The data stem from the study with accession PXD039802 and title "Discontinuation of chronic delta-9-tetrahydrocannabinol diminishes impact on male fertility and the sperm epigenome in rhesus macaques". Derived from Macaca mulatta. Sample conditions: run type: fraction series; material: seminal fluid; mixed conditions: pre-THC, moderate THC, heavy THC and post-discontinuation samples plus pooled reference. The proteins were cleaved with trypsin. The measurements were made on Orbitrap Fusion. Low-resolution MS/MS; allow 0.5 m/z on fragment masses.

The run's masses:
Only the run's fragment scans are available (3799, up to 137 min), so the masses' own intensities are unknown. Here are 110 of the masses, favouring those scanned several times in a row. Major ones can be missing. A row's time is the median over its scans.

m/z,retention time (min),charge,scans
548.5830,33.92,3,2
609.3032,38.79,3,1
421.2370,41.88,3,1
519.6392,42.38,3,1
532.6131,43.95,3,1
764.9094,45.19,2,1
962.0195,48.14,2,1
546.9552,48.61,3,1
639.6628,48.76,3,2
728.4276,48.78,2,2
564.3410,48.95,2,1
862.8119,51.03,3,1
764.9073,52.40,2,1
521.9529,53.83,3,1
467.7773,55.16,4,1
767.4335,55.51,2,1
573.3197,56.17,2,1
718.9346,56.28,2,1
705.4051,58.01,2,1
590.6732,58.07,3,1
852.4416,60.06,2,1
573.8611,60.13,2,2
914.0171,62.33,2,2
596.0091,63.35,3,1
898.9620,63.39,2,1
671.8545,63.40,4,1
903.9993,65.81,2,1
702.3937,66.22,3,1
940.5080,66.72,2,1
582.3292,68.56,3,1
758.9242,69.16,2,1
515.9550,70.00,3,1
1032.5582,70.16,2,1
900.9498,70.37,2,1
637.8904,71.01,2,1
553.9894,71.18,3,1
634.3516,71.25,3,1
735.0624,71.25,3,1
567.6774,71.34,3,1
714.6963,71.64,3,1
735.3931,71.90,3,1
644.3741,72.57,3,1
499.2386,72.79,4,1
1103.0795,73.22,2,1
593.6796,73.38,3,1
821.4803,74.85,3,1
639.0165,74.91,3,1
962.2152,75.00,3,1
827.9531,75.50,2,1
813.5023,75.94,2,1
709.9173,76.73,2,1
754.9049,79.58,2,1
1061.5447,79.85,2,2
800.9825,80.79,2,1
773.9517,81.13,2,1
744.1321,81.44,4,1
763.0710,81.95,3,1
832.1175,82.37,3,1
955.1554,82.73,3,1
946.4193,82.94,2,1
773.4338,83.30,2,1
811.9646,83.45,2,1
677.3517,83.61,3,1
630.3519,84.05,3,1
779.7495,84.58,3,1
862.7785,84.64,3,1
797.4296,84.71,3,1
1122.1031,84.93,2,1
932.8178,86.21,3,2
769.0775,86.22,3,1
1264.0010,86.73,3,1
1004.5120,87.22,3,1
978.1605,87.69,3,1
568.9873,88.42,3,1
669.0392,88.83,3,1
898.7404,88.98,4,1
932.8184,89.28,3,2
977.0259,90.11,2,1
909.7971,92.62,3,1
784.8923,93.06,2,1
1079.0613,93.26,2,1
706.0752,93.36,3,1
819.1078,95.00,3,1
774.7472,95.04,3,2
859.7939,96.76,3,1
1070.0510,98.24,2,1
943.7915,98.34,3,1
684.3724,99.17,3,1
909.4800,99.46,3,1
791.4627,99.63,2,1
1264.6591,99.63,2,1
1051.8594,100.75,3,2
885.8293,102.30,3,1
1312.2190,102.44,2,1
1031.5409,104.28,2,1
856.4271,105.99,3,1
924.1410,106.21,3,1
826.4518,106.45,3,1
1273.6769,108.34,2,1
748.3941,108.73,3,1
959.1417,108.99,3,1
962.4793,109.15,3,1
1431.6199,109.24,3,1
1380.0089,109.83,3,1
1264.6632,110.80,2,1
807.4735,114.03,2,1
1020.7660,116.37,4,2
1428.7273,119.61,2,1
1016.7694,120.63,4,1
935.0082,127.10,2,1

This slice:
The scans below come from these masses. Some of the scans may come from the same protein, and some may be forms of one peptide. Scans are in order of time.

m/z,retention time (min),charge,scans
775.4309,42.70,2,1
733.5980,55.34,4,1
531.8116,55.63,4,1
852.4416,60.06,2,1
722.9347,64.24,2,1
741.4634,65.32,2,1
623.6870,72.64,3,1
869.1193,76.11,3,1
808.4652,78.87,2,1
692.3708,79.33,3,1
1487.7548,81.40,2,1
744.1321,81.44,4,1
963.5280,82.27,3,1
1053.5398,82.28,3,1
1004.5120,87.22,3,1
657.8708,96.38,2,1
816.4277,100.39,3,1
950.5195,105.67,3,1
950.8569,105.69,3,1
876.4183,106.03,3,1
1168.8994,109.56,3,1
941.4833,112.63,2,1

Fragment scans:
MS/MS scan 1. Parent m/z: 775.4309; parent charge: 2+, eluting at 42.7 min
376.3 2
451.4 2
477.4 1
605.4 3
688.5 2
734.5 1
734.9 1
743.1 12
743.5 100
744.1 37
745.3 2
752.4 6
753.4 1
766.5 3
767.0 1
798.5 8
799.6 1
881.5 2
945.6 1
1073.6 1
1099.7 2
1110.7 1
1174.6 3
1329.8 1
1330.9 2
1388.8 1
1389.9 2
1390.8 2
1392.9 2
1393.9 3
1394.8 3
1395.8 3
Marked peaks: 451.4 y1 | 798.5 y4 | 1174.6 y7 | 376.3 b1 | 477.4 b2 | 605.4 b3 | 752.4 b4 | 1099.7 b7 | 734.5 b4-H2O | 766.5 parent-H2O++ | 753.4 b4 13C | 799.6 y4 13C
Peptide matches:
- (+304.21)-ATQM(+15.99)PSYK(+304.21), probability 90%
Protein: acid phosphatase (ACP3, F7FVP6)

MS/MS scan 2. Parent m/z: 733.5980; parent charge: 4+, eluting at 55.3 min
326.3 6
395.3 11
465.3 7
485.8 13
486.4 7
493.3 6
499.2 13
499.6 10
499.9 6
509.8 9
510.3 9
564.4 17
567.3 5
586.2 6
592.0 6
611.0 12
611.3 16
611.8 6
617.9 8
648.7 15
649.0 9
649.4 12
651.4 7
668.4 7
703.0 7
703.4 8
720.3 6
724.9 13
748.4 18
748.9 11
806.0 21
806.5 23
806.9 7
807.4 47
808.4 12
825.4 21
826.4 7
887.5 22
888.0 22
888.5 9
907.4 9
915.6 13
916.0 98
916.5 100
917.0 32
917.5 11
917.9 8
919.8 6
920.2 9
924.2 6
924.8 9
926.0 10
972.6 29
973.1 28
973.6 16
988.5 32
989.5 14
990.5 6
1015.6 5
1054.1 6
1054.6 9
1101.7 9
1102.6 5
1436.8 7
Marked peaks: 586.2 y4 | 509.8 y5++ | 567.3 y6++ | 617.9 y7++ | 668.4 y8++ | 748.4 y9++ | 499.6 y9+++ | 806.0 y10++ | 887.5 y11++ | 916.0 y12++ | 611.3 y12+++ | 972.6 y13++ | 648.7 y13+++ | 1054.1 y14++ | 703.4 y14+++ | 465.3 b1 | 564.4 b2 | 651.4 b3 | 825.4 b5 | 988.5 b6 | 1101.7 b7 | 1436.8 b10 | 720.3 b4-H2O | 807.4 b5-H2O | 808.4 b5-H2O 13C | 826.4 b5 13C | 989.5 b6 13C | 1102.6 b7 13C
Peptide matches:
- (+304.21)-C(+57.02)VSSSYLGYDC(+57.02)TTDK(+304.21)C(+57.02)NHR, probability 99%
Protein: Disintegrin and metalloproteinase domain-containing protein 2 (ADAM2, F7HJK0)

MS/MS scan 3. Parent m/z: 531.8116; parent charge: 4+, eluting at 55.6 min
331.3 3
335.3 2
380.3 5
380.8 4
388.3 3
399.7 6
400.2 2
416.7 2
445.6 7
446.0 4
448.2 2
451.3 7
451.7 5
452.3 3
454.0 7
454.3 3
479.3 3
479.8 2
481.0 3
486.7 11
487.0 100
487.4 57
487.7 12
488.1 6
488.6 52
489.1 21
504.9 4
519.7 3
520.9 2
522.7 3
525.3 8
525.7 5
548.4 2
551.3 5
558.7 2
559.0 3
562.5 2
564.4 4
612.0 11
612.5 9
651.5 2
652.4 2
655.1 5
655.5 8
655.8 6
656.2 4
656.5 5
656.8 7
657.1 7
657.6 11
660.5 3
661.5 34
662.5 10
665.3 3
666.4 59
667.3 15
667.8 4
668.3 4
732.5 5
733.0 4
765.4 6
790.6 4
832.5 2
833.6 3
Marked peaks: 451.3 y1 | 564.4 y2 | 661.5 y3 | 790.6 y4 | 612.0 y5++ | 487.0 y7+++ | 551.3 b2 | 666.4 b3 | 765.4 b4 | 488.6 b7+++ | 662.5 y3 13C | 667.3 b3 13C
Peptide matches:
- (+304.21)-MDDVHK(+304.21)EPLK(+304.21), probability 99%
Protein: ADAM metallopeptidase domain 9 (ADAM9, F6SG12)

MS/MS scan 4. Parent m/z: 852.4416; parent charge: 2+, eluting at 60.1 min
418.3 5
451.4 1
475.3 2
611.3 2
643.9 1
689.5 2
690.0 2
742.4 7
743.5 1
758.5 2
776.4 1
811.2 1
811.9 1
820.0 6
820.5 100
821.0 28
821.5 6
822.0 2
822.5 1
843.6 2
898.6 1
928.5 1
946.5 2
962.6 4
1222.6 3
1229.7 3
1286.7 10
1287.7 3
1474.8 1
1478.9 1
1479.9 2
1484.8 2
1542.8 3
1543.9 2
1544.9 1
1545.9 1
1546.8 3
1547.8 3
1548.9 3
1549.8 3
Marked peaks: 451.4 y1 | 742.4 y3 | 1229.7 y8 | 1286.7 y9 | 418.3 b1 | 475.3 b2 | 776.4 b5 | 962.6 b7 | 758.5 b5-H2O | 743.5 y3 13C | 1287.7 y9 13C
Peptide matches:
- (+304.21)-LGPGM(+15.99)ADMC(+57.02)K(+304.21), probability 90%
Protein: Prosaposin (EGK_19750, G7N278)

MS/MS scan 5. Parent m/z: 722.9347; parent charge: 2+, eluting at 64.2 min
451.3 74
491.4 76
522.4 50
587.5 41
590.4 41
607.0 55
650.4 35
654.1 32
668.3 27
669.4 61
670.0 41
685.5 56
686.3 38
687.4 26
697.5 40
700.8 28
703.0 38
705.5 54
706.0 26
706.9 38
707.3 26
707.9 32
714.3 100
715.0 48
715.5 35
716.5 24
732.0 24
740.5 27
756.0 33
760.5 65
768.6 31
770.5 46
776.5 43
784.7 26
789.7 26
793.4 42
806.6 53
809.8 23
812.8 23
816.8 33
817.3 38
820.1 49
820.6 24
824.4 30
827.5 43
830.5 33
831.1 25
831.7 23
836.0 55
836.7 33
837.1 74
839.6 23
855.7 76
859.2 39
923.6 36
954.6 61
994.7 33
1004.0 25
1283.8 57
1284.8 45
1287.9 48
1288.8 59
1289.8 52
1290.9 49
Marked peaks: 451.3 y1 | 522.4 y2 | 685.5 y3 | 855.7 y5 | 954.6 y6 | 491.4 b2 | 590.4 b3 | 760.5 b5 | 923.6 b6 | 714.3 parent-H2O++
Peptide matches:
- (+304.21)-ADVGIYAK(+304.21), probability 98%
Protein: Serine protease 58 (PRSS58, F6V448)

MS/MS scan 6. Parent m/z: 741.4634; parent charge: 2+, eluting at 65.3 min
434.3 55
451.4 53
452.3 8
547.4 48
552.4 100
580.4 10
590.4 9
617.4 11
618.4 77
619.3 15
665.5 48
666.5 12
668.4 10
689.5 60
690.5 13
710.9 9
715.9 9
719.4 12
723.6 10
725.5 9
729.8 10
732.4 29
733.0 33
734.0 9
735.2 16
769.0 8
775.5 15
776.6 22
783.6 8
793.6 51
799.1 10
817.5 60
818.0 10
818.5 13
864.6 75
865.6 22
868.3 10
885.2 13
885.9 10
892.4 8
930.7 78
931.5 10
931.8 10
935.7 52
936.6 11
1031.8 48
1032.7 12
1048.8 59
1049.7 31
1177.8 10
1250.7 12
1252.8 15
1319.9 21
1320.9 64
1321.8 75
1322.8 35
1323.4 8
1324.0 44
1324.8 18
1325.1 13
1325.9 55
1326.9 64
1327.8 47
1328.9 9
Marked peaks: 451.4 y1 | 552.4 y2 | 665.5 y3 | 793.6 y4 | 864.6 y5 | 935.7 y6 | 1048.8 y7 | 434.3 b1 | 547.4 b2 | 618.4 b3 | 689.5 b4 | 817.5 b5 | 930.7 b6 | 775.5 y4-H2O | 776.6 y4-NH3 | 590.4 a3 | 732.4 parent-H2O++ | 452.3 y1 13C | 619.3 b3 13C | 666.5 y3 13C | 690.5 b4 13C | 865.6 y5 13C | 931.5 b6 13C | 936.6 y6 13C | 1049.7 y7 13C
Peptide matches:
- (+304.21)-ELAAQITK(+304.21), probability 99%
Protein: alpha-1,2-Mannosidase (MAN1C1, A0A5K1V073)

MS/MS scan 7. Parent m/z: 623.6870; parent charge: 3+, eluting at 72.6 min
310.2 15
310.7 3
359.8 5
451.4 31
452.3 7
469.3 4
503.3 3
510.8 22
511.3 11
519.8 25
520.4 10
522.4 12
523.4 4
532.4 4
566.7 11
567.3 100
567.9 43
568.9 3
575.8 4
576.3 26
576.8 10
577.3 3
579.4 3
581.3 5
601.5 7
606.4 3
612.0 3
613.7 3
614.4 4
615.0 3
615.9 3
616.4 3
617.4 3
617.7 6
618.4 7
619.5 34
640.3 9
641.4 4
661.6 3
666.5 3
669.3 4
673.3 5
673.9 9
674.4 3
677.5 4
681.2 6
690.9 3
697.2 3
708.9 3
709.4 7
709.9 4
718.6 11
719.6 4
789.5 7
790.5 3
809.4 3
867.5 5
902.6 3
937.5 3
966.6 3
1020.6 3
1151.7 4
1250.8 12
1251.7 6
Marked peaks: 451.4 y1 | 522.4 y2 | 619.5 y3 | 310.2 y3++ | 718.6 y4 | 359.8 y4++ | 581.3 b2 | 809.4 b4 | 937.5 b5 | 469.3 b5++ | 519.8 b6++ | 1151.7 b7 | 576.3 b7++ | 1250.8 b8 | 601.5 y3-H2O | 1020.6 b6-H2O | 510.8 b6-H2O++ | 567.3 b7-H2O++ | 452.3 y1 13C | 523.4 y2 13C | 719.6 y4 13C | 1251.7 b8 13C
Peptide matches:
- (+304.21)-EM(+15.99)PMQTLVPAK(+304.21), probability 90%
- (+304.21)-EMPM(+15.99)QTLVPAK(+304.21), probability 10%
Protein: Prosaposin (EGK_19750, G7N278)

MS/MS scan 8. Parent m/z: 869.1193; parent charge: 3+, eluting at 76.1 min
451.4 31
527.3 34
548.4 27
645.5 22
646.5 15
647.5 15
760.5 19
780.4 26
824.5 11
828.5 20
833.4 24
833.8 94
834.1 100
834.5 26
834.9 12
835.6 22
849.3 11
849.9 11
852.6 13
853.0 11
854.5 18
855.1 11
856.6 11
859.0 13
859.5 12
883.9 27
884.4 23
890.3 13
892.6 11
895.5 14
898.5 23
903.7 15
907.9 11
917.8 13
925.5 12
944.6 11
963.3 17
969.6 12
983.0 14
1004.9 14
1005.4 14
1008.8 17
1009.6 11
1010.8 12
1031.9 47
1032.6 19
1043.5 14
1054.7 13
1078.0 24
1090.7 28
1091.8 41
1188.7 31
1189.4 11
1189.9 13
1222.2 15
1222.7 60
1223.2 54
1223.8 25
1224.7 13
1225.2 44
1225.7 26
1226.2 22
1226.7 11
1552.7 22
Marked peaks: 451.4 y1 | 883.9 y2 | 983.0 y3 | 854.5 y9++ | 898.5 b4 | 1552.7 b9 | 1078.0 b12++ | 853.0 b11-H2O++ | 527.3 y8+++ or y4++
Peptide matches:
- (+304.21)-WEYDESYC(+57.02)DAVK(+304.21)K(+304.21), probability 90%
Protein: Glycosaminoglycan xylosylkinase (FAM20B, H9G2M7)

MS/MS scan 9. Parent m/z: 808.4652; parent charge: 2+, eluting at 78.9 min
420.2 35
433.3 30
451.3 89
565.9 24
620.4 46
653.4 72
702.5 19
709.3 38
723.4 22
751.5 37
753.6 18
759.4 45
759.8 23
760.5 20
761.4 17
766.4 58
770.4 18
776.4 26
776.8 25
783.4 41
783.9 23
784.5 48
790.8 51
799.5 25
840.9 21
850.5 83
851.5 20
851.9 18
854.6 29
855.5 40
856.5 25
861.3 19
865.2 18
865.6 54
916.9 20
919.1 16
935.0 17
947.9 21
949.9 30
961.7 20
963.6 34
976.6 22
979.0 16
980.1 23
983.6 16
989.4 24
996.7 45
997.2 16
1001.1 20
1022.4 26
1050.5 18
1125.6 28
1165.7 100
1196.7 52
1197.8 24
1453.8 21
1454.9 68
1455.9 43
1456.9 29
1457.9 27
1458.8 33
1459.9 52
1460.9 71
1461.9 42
Marked peaks: 451.3 y1 | 653.4 y3 | 766.4 y4 | 865.6 y5 | 996.7 y6 | 1196.7 y8 | 420.2 b1 | 620.4 b3 | 751.5 b4 | 850.5 b5 | 963.6 b6 | 1050.5 b7 | 1165.7 b8 | 723.4 a4 | 433.3 y1-H2O or y5++ | 799.5 parent-H2O++ | 851.5 b5 13C | 1197.8 y8 13C
Peptide matches:
- (+304.21)-DSIMVLSDK(+304.21), probability 99%
Protein: Acid sphingomyelinase-like phosphodiesterase (SMPDL3A, A0A5F8AND1)

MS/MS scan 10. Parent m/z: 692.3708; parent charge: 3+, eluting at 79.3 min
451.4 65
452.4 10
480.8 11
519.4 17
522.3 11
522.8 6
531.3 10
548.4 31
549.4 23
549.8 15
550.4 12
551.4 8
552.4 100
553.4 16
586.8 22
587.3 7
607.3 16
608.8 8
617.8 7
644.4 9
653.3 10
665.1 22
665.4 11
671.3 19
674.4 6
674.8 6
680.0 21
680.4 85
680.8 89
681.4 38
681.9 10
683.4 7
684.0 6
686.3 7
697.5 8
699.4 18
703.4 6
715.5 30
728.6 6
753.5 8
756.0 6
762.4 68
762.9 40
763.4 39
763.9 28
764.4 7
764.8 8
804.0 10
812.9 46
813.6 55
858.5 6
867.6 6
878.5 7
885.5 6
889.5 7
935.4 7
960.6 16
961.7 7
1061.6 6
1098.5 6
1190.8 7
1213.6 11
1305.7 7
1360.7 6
Marked peaks: 451.4 y1 | 552.4 y2 | 699.4 y3 | 885.5 y5 | 519.4 b2 | 703.4 b4 | 889.5 b5 | 960.6 b6 | 480.8 b6++ | 1061.6 b7 | 531.3 b7++ | 1190.8 b8 | 1305.7 b9 | 653.3 b9++ | 762.4 b11++ | 812.9 b12++ | 867.6 y5-H2O | 522.3 b7-H2O++ | 586.8 b8-H2O++ | 644.4 b9-H2O++ | 680.0 b10-H2O++ | 804.0 b12-H2O++ | 452.4 y1 13C | 553.4 y2 13C | 961.7 b6 13C
Peptide matches:
- (+304.21)-TLPSWATEDAM(+15.99)TK(+304.21), probability 99%
Protein: acid phosphatase (ACP3, F7FVP6)

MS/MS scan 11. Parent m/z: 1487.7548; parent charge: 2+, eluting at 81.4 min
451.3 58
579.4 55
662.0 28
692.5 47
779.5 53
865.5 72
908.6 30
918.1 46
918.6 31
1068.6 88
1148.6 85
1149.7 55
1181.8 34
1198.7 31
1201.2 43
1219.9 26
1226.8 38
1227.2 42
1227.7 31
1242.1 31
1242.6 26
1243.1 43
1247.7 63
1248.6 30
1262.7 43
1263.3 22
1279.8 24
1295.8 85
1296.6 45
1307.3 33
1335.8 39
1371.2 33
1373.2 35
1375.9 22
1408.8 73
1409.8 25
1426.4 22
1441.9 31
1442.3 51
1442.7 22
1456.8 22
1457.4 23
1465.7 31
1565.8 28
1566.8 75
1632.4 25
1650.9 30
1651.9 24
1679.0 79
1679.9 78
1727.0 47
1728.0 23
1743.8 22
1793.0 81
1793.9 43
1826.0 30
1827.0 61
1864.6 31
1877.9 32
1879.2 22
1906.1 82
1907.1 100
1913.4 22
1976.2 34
Marked peaks: 451.3 y1 | 579.4 y2 | 692.5 y3 | 779.5 y4 | 908.6 y5 | 1068.6 y6 | 1181.8 y7 | 1295.8 y8 | 1408.8 y9 | 1566.8 y11 | 1727.0 y12 | 1826.0 y13 | 1242.1 y19++ | 865.5 b5 | 1148.6 b8 | 1247.7 b9 | 1565.8 b12 | 1679.0 b13 | 1793.0 b14 | 1906.1 b15 | 1149.7 b8 13C | 1248.6 b9 13C | 1409.8 y9 13C | 1679.9 b13 13C | 1728.0 y12 13C | 1793.9 b14 13C | 1907.1 b15 13C
Peptide matches:
- (+304.21)-GEMSRPGEVC(+57.02)SALNLC(+57.02)ESLQK(+304.21) isolated at M+1, probability 95%
Protein: Prosaposin (EGK_19750, G7N278)

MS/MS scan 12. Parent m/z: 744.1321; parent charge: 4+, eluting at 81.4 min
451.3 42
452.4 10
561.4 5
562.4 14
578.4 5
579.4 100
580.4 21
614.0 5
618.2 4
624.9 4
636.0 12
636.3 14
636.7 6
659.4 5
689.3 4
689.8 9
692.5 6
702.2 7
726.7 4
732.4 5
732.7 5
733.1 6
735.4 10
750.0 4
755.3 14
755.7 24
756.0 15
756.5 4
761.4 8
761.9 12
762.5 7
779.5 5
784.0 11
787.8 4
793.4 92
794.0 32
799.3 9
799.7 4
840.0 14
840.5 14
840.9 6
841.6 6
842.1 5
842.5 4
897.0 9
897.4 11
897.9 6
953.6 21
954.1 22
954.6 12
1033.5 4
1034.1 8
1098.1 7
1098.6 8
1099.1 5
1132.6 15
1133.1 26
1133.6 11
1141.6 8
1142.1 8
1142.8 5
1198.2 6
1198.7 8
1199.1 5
Marked peaks: 451.3 y1 | 579.4 y2 | 692.5 y3 | 779.5 y4 | 756.0 y17+++ | 840.0 b13++ | 897.4 b14++ | 953.6 b15++ | 1033.5 b16++ | 1098.1 b17++ | 1141.6 b18++ | 1198.2 b19++ | 561.4 y2-H2O | 562.4 y2-NH3 | 761.4 y4-H2O | 1132.6 b18-H2O++ | 452.4 y1 13C | 580.4 y2 13C
Peptide matches:
- (+304.21)-GEMSRPGEVC(+57.02)SALNLC(+57.02)ESLQK(+304.21), probability 99%
Protein: Prosaposin (EGK_19750, G7N278)

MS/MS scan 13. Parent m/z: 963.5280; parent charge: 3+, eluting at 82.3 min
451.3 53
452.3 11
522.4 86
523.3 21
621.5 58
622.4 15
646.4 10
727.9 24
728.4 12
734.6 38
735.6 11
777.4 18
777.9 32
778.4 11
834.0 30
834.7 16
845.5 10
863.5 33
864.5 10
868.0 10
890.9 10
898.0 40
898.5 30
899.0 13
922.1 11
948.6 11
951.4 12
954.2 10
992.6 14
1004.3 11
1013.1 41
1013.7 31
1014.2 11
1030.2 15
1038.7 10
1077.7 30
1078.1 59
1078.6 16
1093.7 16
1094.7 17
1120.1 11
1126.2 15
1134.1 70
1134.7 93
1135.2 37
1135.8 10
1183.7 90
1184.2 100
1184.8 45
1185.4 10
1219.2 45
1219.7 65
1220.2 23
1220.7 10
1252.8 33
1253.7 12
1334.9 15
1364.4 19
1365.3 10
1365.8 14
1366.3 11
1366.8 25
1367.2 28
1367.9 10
Marked peaks: -
Peptide matches: no confident match

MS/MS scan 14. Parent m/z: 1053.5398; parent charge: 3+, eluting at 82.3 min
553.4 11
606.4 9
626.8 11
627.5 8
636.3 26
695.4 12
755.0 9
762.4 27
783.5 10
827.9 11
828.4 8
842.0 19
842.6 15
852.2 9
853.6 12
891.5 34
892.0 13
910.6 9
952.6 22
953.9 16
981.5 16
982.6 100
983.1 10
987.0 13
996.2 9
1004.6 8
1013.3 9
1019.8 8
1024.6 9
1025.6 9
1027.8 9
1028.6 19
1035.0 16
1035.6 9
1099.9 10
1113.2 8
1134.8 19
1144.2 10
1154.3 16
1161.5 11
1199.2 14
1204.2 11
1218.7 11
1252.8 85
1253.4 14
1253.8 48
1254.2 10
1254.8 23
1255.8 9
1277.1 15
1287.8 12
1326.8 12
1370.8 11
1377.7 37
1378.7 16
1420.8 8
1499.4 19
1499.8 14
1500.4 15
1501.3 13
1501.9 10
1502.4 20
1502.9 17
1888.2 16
Marked peaks: 606.4 y6 | 762.4 y8 | 891.5 y9 | 1004.6 y10 | 1377.7 y14 | 1888.2 y20 | 636.3 b6++ | 842.0 b11++ | 1028.6 b15++ | 1134.8 b17++ | 1199.2 b18++ | 1277.1 b20++ | 1420.8 b23++ | 1019.8 b15-H2O++ | 1218.7 b19-H2O++ | 1326.8 y24++ or b21++ | 1378.7 y14 13C
Peptide matches:
- (+304.21)-DSC(+57.02)K(+304.21)GDSGGPLVC(+57.02)GGVLEGVVTSGSR, probability 90%
Protein: Complement factor D (CFD, F6YBP7)

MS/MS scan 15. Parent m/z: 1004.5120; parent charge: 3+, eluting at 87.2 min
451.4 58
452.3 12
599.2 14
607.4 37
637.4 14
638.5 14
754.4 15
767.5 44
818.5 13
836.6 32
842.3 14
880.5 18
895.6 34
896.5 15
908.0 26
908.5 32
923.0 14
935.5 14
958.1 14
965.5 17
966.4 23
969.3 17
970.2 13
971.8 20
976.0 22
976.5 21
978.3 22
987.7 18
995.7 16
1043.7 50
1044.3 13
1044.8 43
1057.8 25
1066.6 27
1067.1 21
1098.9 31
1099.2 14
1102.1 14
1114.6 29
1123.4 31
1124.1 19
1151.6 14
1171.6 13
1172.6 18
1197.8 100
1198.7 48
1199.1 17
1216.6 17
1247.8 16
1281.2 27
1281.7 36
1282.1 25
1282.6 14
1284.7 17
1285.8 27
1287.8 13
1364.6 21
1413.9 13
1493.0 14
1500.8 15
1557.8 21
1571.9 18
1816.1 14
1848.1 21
Marked peaks: 451.4 y1 | 607.4 y3 | 767.5 y4 | 880.5 y5 | 1043.7 y6 | 1114.6 y7 | 908.5 y15++ | 1197.8 b8 | 1066.6 b18++ | 1123.4 b19++ | 1281.2 b22++ | 976.0 b17-H2O++ | 452.3 y1 13C | 1198.7 b8 13C
Peptide matches:
- (+304.21)-TYNTN(+0.98)AQVPDSAGTATAYLC(+57.02)GVK(+304.21), probability 35%
- (+304.21)-TYN(+0.98)TNAQVPDSAGTATAYLC(+57.02)GVK(+304.21), probability 30%
- (+304.21)-TYNTNAQ(+0.98)VPDSAGTATAYLC(+57.02)GVK(+304.21), probability 20%
Protein: Alkaline phosphatase (ALPL, A0A1D5R5B1)

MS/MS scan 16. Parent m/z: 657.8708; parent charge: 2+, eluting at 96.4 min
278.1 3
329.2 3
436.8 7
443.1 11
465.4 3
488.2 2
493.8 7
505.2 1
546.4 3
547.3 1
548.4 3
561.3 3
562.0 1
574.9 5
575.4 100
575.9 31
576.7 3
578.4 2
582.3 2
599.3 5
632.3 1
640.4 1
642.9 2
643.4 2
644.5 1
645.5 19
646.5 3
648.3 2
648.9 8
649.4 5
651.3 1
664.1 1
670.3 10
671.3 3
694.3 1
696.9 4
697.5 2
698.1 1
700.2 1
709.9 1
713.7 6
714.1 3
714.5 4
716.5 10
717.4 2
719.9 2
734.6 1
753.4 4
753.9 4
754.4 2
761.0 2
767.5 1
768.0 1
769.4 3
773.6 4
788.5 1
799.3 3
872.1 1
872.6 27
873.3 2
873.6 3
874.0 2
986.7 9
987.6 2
Marked peaks: 329.2 y2 | 443.1 y3 | 599.3 y5 | 670.3 y6 | 769.4 y7 | 546.4 b2 | 645.5 b3 | 716.5 b4 | 773.6 b5 | 872.6 b6 | 986.7 b7 | 582.3 y5-NH3 | 648.9 parent-H2O++ | 547.3 b2 13C | 646.5 b3 13C | 671.3 y6 13C | 717.4 b4 13C | 987.6 b7 13C
Peptide matches:
- (+304.21)-QIVAGVNYF, probability 99%
Protein: Cystatin-C (CST3, O19092)

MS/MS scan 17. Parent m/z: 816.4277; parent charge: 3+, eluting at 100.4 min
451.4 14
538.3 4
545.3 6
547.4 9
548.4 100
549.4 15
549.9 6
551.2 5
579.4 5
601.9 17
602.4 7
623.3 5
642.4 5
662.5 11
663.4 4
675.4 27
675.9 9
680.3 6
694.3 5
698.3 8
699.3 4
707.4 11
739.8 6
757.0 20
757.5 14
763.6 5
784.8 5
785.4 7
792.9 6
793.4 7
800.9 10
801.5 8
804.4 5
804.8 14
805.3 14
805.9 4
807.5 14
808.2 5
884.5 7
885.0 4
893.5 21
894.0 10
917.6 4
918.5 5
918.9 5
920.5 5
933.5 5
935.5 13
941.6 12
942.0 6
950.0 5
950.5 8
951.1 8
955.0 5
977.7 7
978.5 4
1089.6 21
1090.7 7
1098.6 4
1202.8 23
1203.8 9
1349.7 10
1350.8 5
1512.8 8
Marked peaks: 451.4 y1 | 548.4 y2 | 662.5 y3 | 763.6 y4 | 935.5 y6 | 1098.6 y7 | 549.9 y7++ | 623.3 y8++ | 707.4 b3 | 804.4 b4 | 933.5 b5 | 1089.6 b7 | 1202.8 b8 | 601.9 b8++ | 1349.7 b9 | 675.4 b9++ | 1512.8 b10 | 757.0 b10++ | 785.4 b11++ | 893.5 b13++ | 950.5 b14++ | 917.6 y6-H2O | 918.5 y6-NH3 | 884.5 b13-H2O++ | 941.6 b14-H2O++ | 549.4 y2 13C | 663.4 y3 13C | 1090.7 b7 13C | 1203.8 b8 13C | 1350.8 b9 13C
Peptide matches:
- (+304.21)-TWDPEGVIFYGDTNPK(+304.21), probability 99%
Protein: Sex hormone-binding globulin (SHBG, F6Z7P7)

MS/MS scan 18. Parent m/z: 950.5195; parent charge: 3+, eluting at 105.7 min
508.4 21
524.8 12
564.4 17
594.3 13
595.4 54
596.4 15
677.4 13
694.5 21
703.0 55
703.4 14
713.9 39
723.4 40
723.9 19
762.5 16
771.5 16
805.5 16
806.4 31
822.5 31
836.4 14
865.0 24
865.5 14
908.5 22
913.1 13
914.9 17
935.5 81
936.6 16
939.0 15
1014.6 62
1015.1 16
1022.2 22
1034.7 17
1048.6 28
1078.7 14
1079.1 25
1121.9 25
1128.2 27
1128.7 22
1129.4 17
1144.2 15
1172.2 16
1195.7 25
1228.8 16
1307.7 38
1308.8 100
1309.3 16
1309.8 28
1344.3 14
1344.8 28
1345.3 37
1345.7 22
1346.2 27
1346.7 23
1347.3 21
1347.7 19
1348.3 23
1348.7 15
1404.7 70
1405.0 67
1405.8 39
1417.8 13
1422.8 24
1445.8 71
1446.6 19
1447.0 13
Marked peaks: 508.4 y2 | 595.4 y3 | 694.5 y4 | 822.5 y5 | 1034.7 y7 | 1307.7 y10 | 1404.7 y11 | 703.0 y11++ | 771.5 y12++ | 564.4 b3 | 677.4 b4 | 806.4 b5 | 1048.6 b7 | 1195.7 b8 | 1308.8 b9 | 1445.8 b10 | 723.4 b10++ | 865.0 b13++ | 908.5 b14++ | 1014.6 b16++ | 1128.2 b18++ | 805.5 y5-NH3 | 935.5 b6 or y6 | 596.4 y3 13C | 1446.6 b10 13C
Peptide matches:
- (+304.21)-SGDLEEIFLHPGESVIQVSGK(+304.21), probability 99%
Protein: Zymogen granule membrane protein 16 (EGK_12648, F6YBH9)

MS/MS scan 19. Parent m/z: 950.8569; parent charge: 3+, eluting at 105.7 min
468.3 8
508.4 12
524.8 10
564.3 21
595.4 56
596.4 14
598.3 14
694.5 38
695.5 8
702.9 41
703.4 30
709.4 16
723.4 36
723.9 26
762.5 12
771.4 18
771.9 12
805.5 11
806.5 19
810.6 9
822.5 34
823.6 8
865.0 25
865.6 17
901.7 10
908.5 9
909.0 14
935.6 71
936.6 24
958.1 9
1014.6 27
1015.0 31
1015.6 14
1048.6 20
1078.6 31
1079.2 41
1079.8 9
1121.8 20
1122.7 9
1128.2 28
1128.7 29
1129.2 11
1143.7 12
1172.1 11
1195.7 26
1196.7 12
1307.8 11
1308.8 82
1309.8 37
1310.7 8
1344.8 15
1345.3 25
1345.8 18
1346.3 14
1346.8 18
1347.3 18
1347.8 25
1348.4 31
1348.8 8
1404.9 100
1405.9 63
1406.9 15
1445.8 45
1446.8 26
Marked peaks: 508.4 y2 | 595.4 y3 | 694.5 y4 | 822.5 y5 | 935.6 y6 | 1121.8 y8 | 1307.8 y10 | 1404.9 y11 | 702.9 y11++ | 771.4 y12++ | 901.7 y14++ | 1143.7 y18++ | 564.3 b3 | 806.5 b5 | 1048.6 b7 | 1195.7 b8 | 1308.8 b9 | 1445.8 b10 | 723.4 b10++ | 865.0 b13++ | 908.5 b14++ | 1014.6 b16++ | 1078.6 b17++ | 1128.2 b18++ | 805.5 y5-NH3 | 468.3 y6++ or b6++ | 958.1 y15++ or b15++ | 596.4 y3 13C | 695.5 y4 13C | 823.6 y5 13C | 936.6 y6 13C | 1122.7 y8 13C | 1196.7 b8 13C | 1309.8 b9 13C | 1405.9 y11 13C | 1446.8 b10 13C
Peptide matches:
- (+304.21)-SGDLEEIFLHPGESVIQVSGK(+304.21) isolated at M+1, probability 99%
Protein: Zymogen granule membrane protein 16 (EGK_12648, F6YBH9)

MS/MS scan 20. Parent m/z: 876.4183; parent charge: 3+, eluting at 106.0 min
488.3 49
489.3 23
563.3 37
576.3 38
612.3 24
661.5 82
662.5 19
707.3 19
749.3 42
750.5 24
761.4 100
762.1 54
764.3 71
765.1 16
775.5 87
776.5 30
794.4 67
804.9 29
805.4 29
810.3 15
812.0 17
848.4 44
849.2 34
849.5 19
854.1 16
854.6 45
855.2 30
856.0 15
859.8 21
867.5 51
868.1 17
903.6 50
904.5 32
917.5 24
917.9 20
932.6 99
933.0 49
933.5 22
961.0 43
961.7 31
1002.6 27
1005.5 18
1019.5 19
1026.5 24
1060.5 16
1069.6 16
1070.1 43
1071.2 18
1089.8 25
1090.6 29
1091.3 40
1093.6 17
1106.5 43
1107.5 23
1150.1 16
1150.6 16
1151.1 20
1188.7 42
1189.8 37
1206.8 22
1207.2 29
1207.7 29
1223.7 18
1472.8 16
Marked peaks: 576.3 y4 | 707.3 y5 | 764.3 y6 | 1005.5 y8 | 1106.5 y9 | 804.9 y14++ | 917.5 y16++ | 794.4 b4 | 1019.5 b6 | 761.4 b11++ | 812.0 b12++ | 932.6 b14++ | 961.0 b15++ | 1026.5 b16++ | 1091.3 b17++ | 1002.6 b6-NH3 | 1223.7 b8 or b19++ | 765.1 y6 13C | 1107.5 y9 13C
Peptide matches:
- (+304.21)-ESSWPQGFGQLTQLGMEQHY, probability 90%
Protein: acid phosphatase (ACP3, F7FVP6)

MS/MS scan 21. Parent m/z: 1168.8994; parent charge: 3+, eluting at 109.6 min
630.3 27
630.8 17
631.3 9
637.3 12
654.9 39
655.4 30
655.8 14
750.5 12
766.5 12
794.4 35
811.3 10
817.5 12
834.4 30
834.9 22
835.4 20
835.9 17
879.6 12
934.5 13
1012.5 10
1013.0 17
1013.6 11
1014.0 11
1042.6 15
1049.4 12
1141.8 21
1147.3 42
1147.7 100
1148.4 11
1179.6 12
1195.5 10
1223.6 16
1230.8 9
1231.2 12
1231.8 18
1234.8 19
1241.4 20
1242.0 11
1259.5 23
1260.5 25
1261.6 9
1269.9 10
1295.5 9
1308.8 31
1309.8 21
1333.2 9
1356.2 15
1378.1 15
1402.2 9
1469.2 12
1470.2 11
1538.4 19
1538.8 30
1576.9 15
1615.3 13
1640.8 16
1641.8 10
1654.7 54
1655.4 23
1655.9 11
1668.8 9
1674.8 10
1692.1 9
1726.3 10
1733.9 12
Marked peaks: 637.3 y5 | 750.5 y6 | 879.6 y7 | 1042.6 y8 | 1179.6 y9 | 1308.8 y10 | 654.9 y10++ | 1049.4 y17++ | 1141.8 y19++ | 1356.2 y23++ | 794.4 b4 | 1223.6 b8 | 1378.1 b21++ | 1309.8 y10 13C
Peptide matches:
- (+304.21)-ESSWPQGFGQLTQLGM(+15.99)EQ(+0.98)HYELGEYIR, probability 50%
- (+304.21)-ESSWPQGFGQLTQLGM(+15.99)EQHYELGEYIR isolated at M+1, probability 20%
- (+304.21)-ESSWPQGFGQLTQ(+0.98)LGM(+15.99)EQHYELGEYIR, probability 10%
- (+304.21)-ESSWPQGFGQ(+0.98)LTQLGM(+15.99)EQHYELGEYIR, probability 5%
Protein: acid phosphatase (ACP3, F7FVP6)

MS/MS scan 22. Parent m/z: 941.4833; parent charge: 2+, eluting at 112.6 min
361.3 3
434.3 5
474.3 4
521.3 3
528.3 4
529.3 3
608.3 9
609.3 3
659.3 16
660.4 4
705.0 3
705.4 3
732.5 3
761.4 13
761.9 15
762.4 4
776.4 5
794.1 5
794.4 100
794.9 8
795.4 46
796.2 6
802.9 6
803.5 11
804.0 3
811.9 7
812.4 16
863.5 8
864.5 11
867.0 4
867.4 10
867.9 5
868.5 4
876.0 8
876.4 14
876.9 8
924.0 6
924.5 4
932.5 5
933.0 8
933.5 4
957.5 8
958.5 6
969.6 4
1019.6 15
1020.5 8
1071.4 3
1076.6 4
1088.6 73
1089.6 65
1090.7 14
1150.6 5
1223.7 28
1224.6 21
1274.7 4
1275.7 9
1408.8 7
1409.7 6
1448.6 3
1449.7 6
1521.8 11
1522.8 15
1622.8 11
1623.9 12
Against scan 20, this peptide measures about 745.28 Da lighter. The peaks in common include scan 20's b4 and b6. Moved by the same mass: scan 20's y9 to 361.3 (y3 here).
Marked peaks: 361.3 y3 | 474.3 y4 | 659.3 y6 | 863.5 y8 | 1088.6 y10 | 1274.7 y11 | 1448.6 y13 | 434.3 b1 | 521.3 b2 | 608.3 b3 | 794.4 b4 | 1019.6 b6 | 1076.6 b7 | 1223.7 b8 | 1408.8 b10 | 1521.8 b11 | 1622.8 b12 | 776.4 b4-H2O | 932.5 parent-H2O++ | 609.3 b3 13C | 660.4 y6 13C | 1020.5 b6 13C | 1224.6 b8 13C | 1409.7 b10 13C | 1623.9 b12 13C
Peptide matches:
- (+304.21)-ESSWPQGFGQLTQL, probability 99%
Protein: acid phosphatase (ACP3, F7FVP6)

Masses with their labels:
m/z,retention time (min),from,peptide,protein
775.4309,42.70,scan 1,(+304.21)-ATQM(+15.99)PSYK(+304.21),ACP3
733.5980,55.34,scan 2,(+304.21)-C(+57.02)VSSSYLGYDC(+57.02)TTDK(+304.21)C(+57.02)NHR,ADAM2
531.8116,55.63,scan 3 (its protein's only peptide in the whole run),(+304.21)-MDDVHK(+304.21)EPLK(+304.21),ADAM9 (rests on one peptide)
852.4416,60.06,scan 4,(+304.21)-LGPGM(+15.99)ADMC(+57.02)K(+304.21),Prosaposin (G7N278)
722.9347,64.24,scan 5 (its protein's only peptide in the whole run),(+304.21)-ADVGIYAK(+304.21),PRSS58 (rests on one peptide)
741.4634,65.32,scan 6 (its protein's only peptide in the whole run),(+304.21)-ELAAQITK(+304.21),MAN1C1 (rests on one peptide)
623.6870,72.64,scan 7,(+304.21)-EM(+15.99)PMQTLVPAK(+304.21) (site uncertain),Prosaposin (G7N278)
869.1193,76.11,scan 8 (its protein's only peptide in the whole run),(+304.21)-WEYDESYC(+57.02)DAVK(+304.21)K(+304.21),FAM20B (rests on one peptide)
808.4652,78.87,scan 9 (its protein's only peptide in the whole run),(+304.21)-DSIMVLSDK(+304.21),SMPDL3A (rests on one peptide)
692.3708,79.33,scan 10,(+304.21)-TLPSWATEDAM(+15.99)TK(+304.21),ACP3
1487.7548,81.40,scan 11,(+304.21)-GEMSRPGEVC(+57.02)SALNLC(+57.02)ESLQK(+304.21) isolated at M+1,Prosaposin (G7N278)
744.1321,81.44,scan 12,(+304.21)-GEMSRPGEVC(+57.02)SALNLC(+57.02)ESLQK(+304.21),Prosaposin (G7N278)
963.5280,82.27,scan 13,unknown,-
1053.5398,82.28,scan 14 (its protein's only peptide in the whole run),(+304.21)-DSC(+57.02)K(+304.21)GDSGGPLVC(+57.02)GGVLEGVVTSGSR,CFD (rests on one peptide)
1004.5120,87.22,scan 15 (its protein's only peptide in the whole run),(+304.21)-TYNTN(+0.98)AQVPDSAGTATAYLC(+57.02)GVK(+304.21) (site uncertain),ALPL (rests on one peptide)
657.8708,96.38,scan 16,(+304.21)-QIVAGVNYF,CST3
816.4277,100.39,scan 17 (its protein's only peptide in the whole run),(+304.21)-TWDPEGVIFYGDTNPK(+304.21),SHBG (rests on one peptide)
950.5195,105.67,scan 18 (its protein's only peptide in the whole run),(+304.21)-SGDLEEIFLHPGESVIQVSGK(+304.21),Zymogen granule membrane protein 16 (F6YBH9) (rests on one peptide)
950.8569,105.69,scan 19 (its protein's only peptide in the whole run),(+304.21)-SGDLEEIFLHPGESVIQVSGK(+304.21) isolated at M+1,Zymogen granule membrane protein 16 (F6YBH9) (rests on one peptide)
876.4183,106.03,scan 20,(+304.21)-ESSWPQGFGQLTQLGMEQHY,ACP3
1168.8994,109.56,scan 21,(+304.21)-ESSWPQGFGQLTQLGM(+15.99)EQ(+0.98)HYELGEYIR (modification uncertain),ACP3
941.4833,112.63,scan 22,(+304.21)-ESSWPQGFGQLTQL,ACP3

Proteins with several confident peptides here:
- Scans 1, 10, 20, 21 and 22: 5 peptides of acid phosphatase (ACP3, F7FVP6). These scans cover residues 60-86, 222-234 and 274-281 of its 418 residues.
- Scans 4, 7, 11 and 12: 3 peptides of Prosaposin (EGK_19750, G7N278). These scans cover residues 123-143, 233-242 and 276-286 of its 562 residues.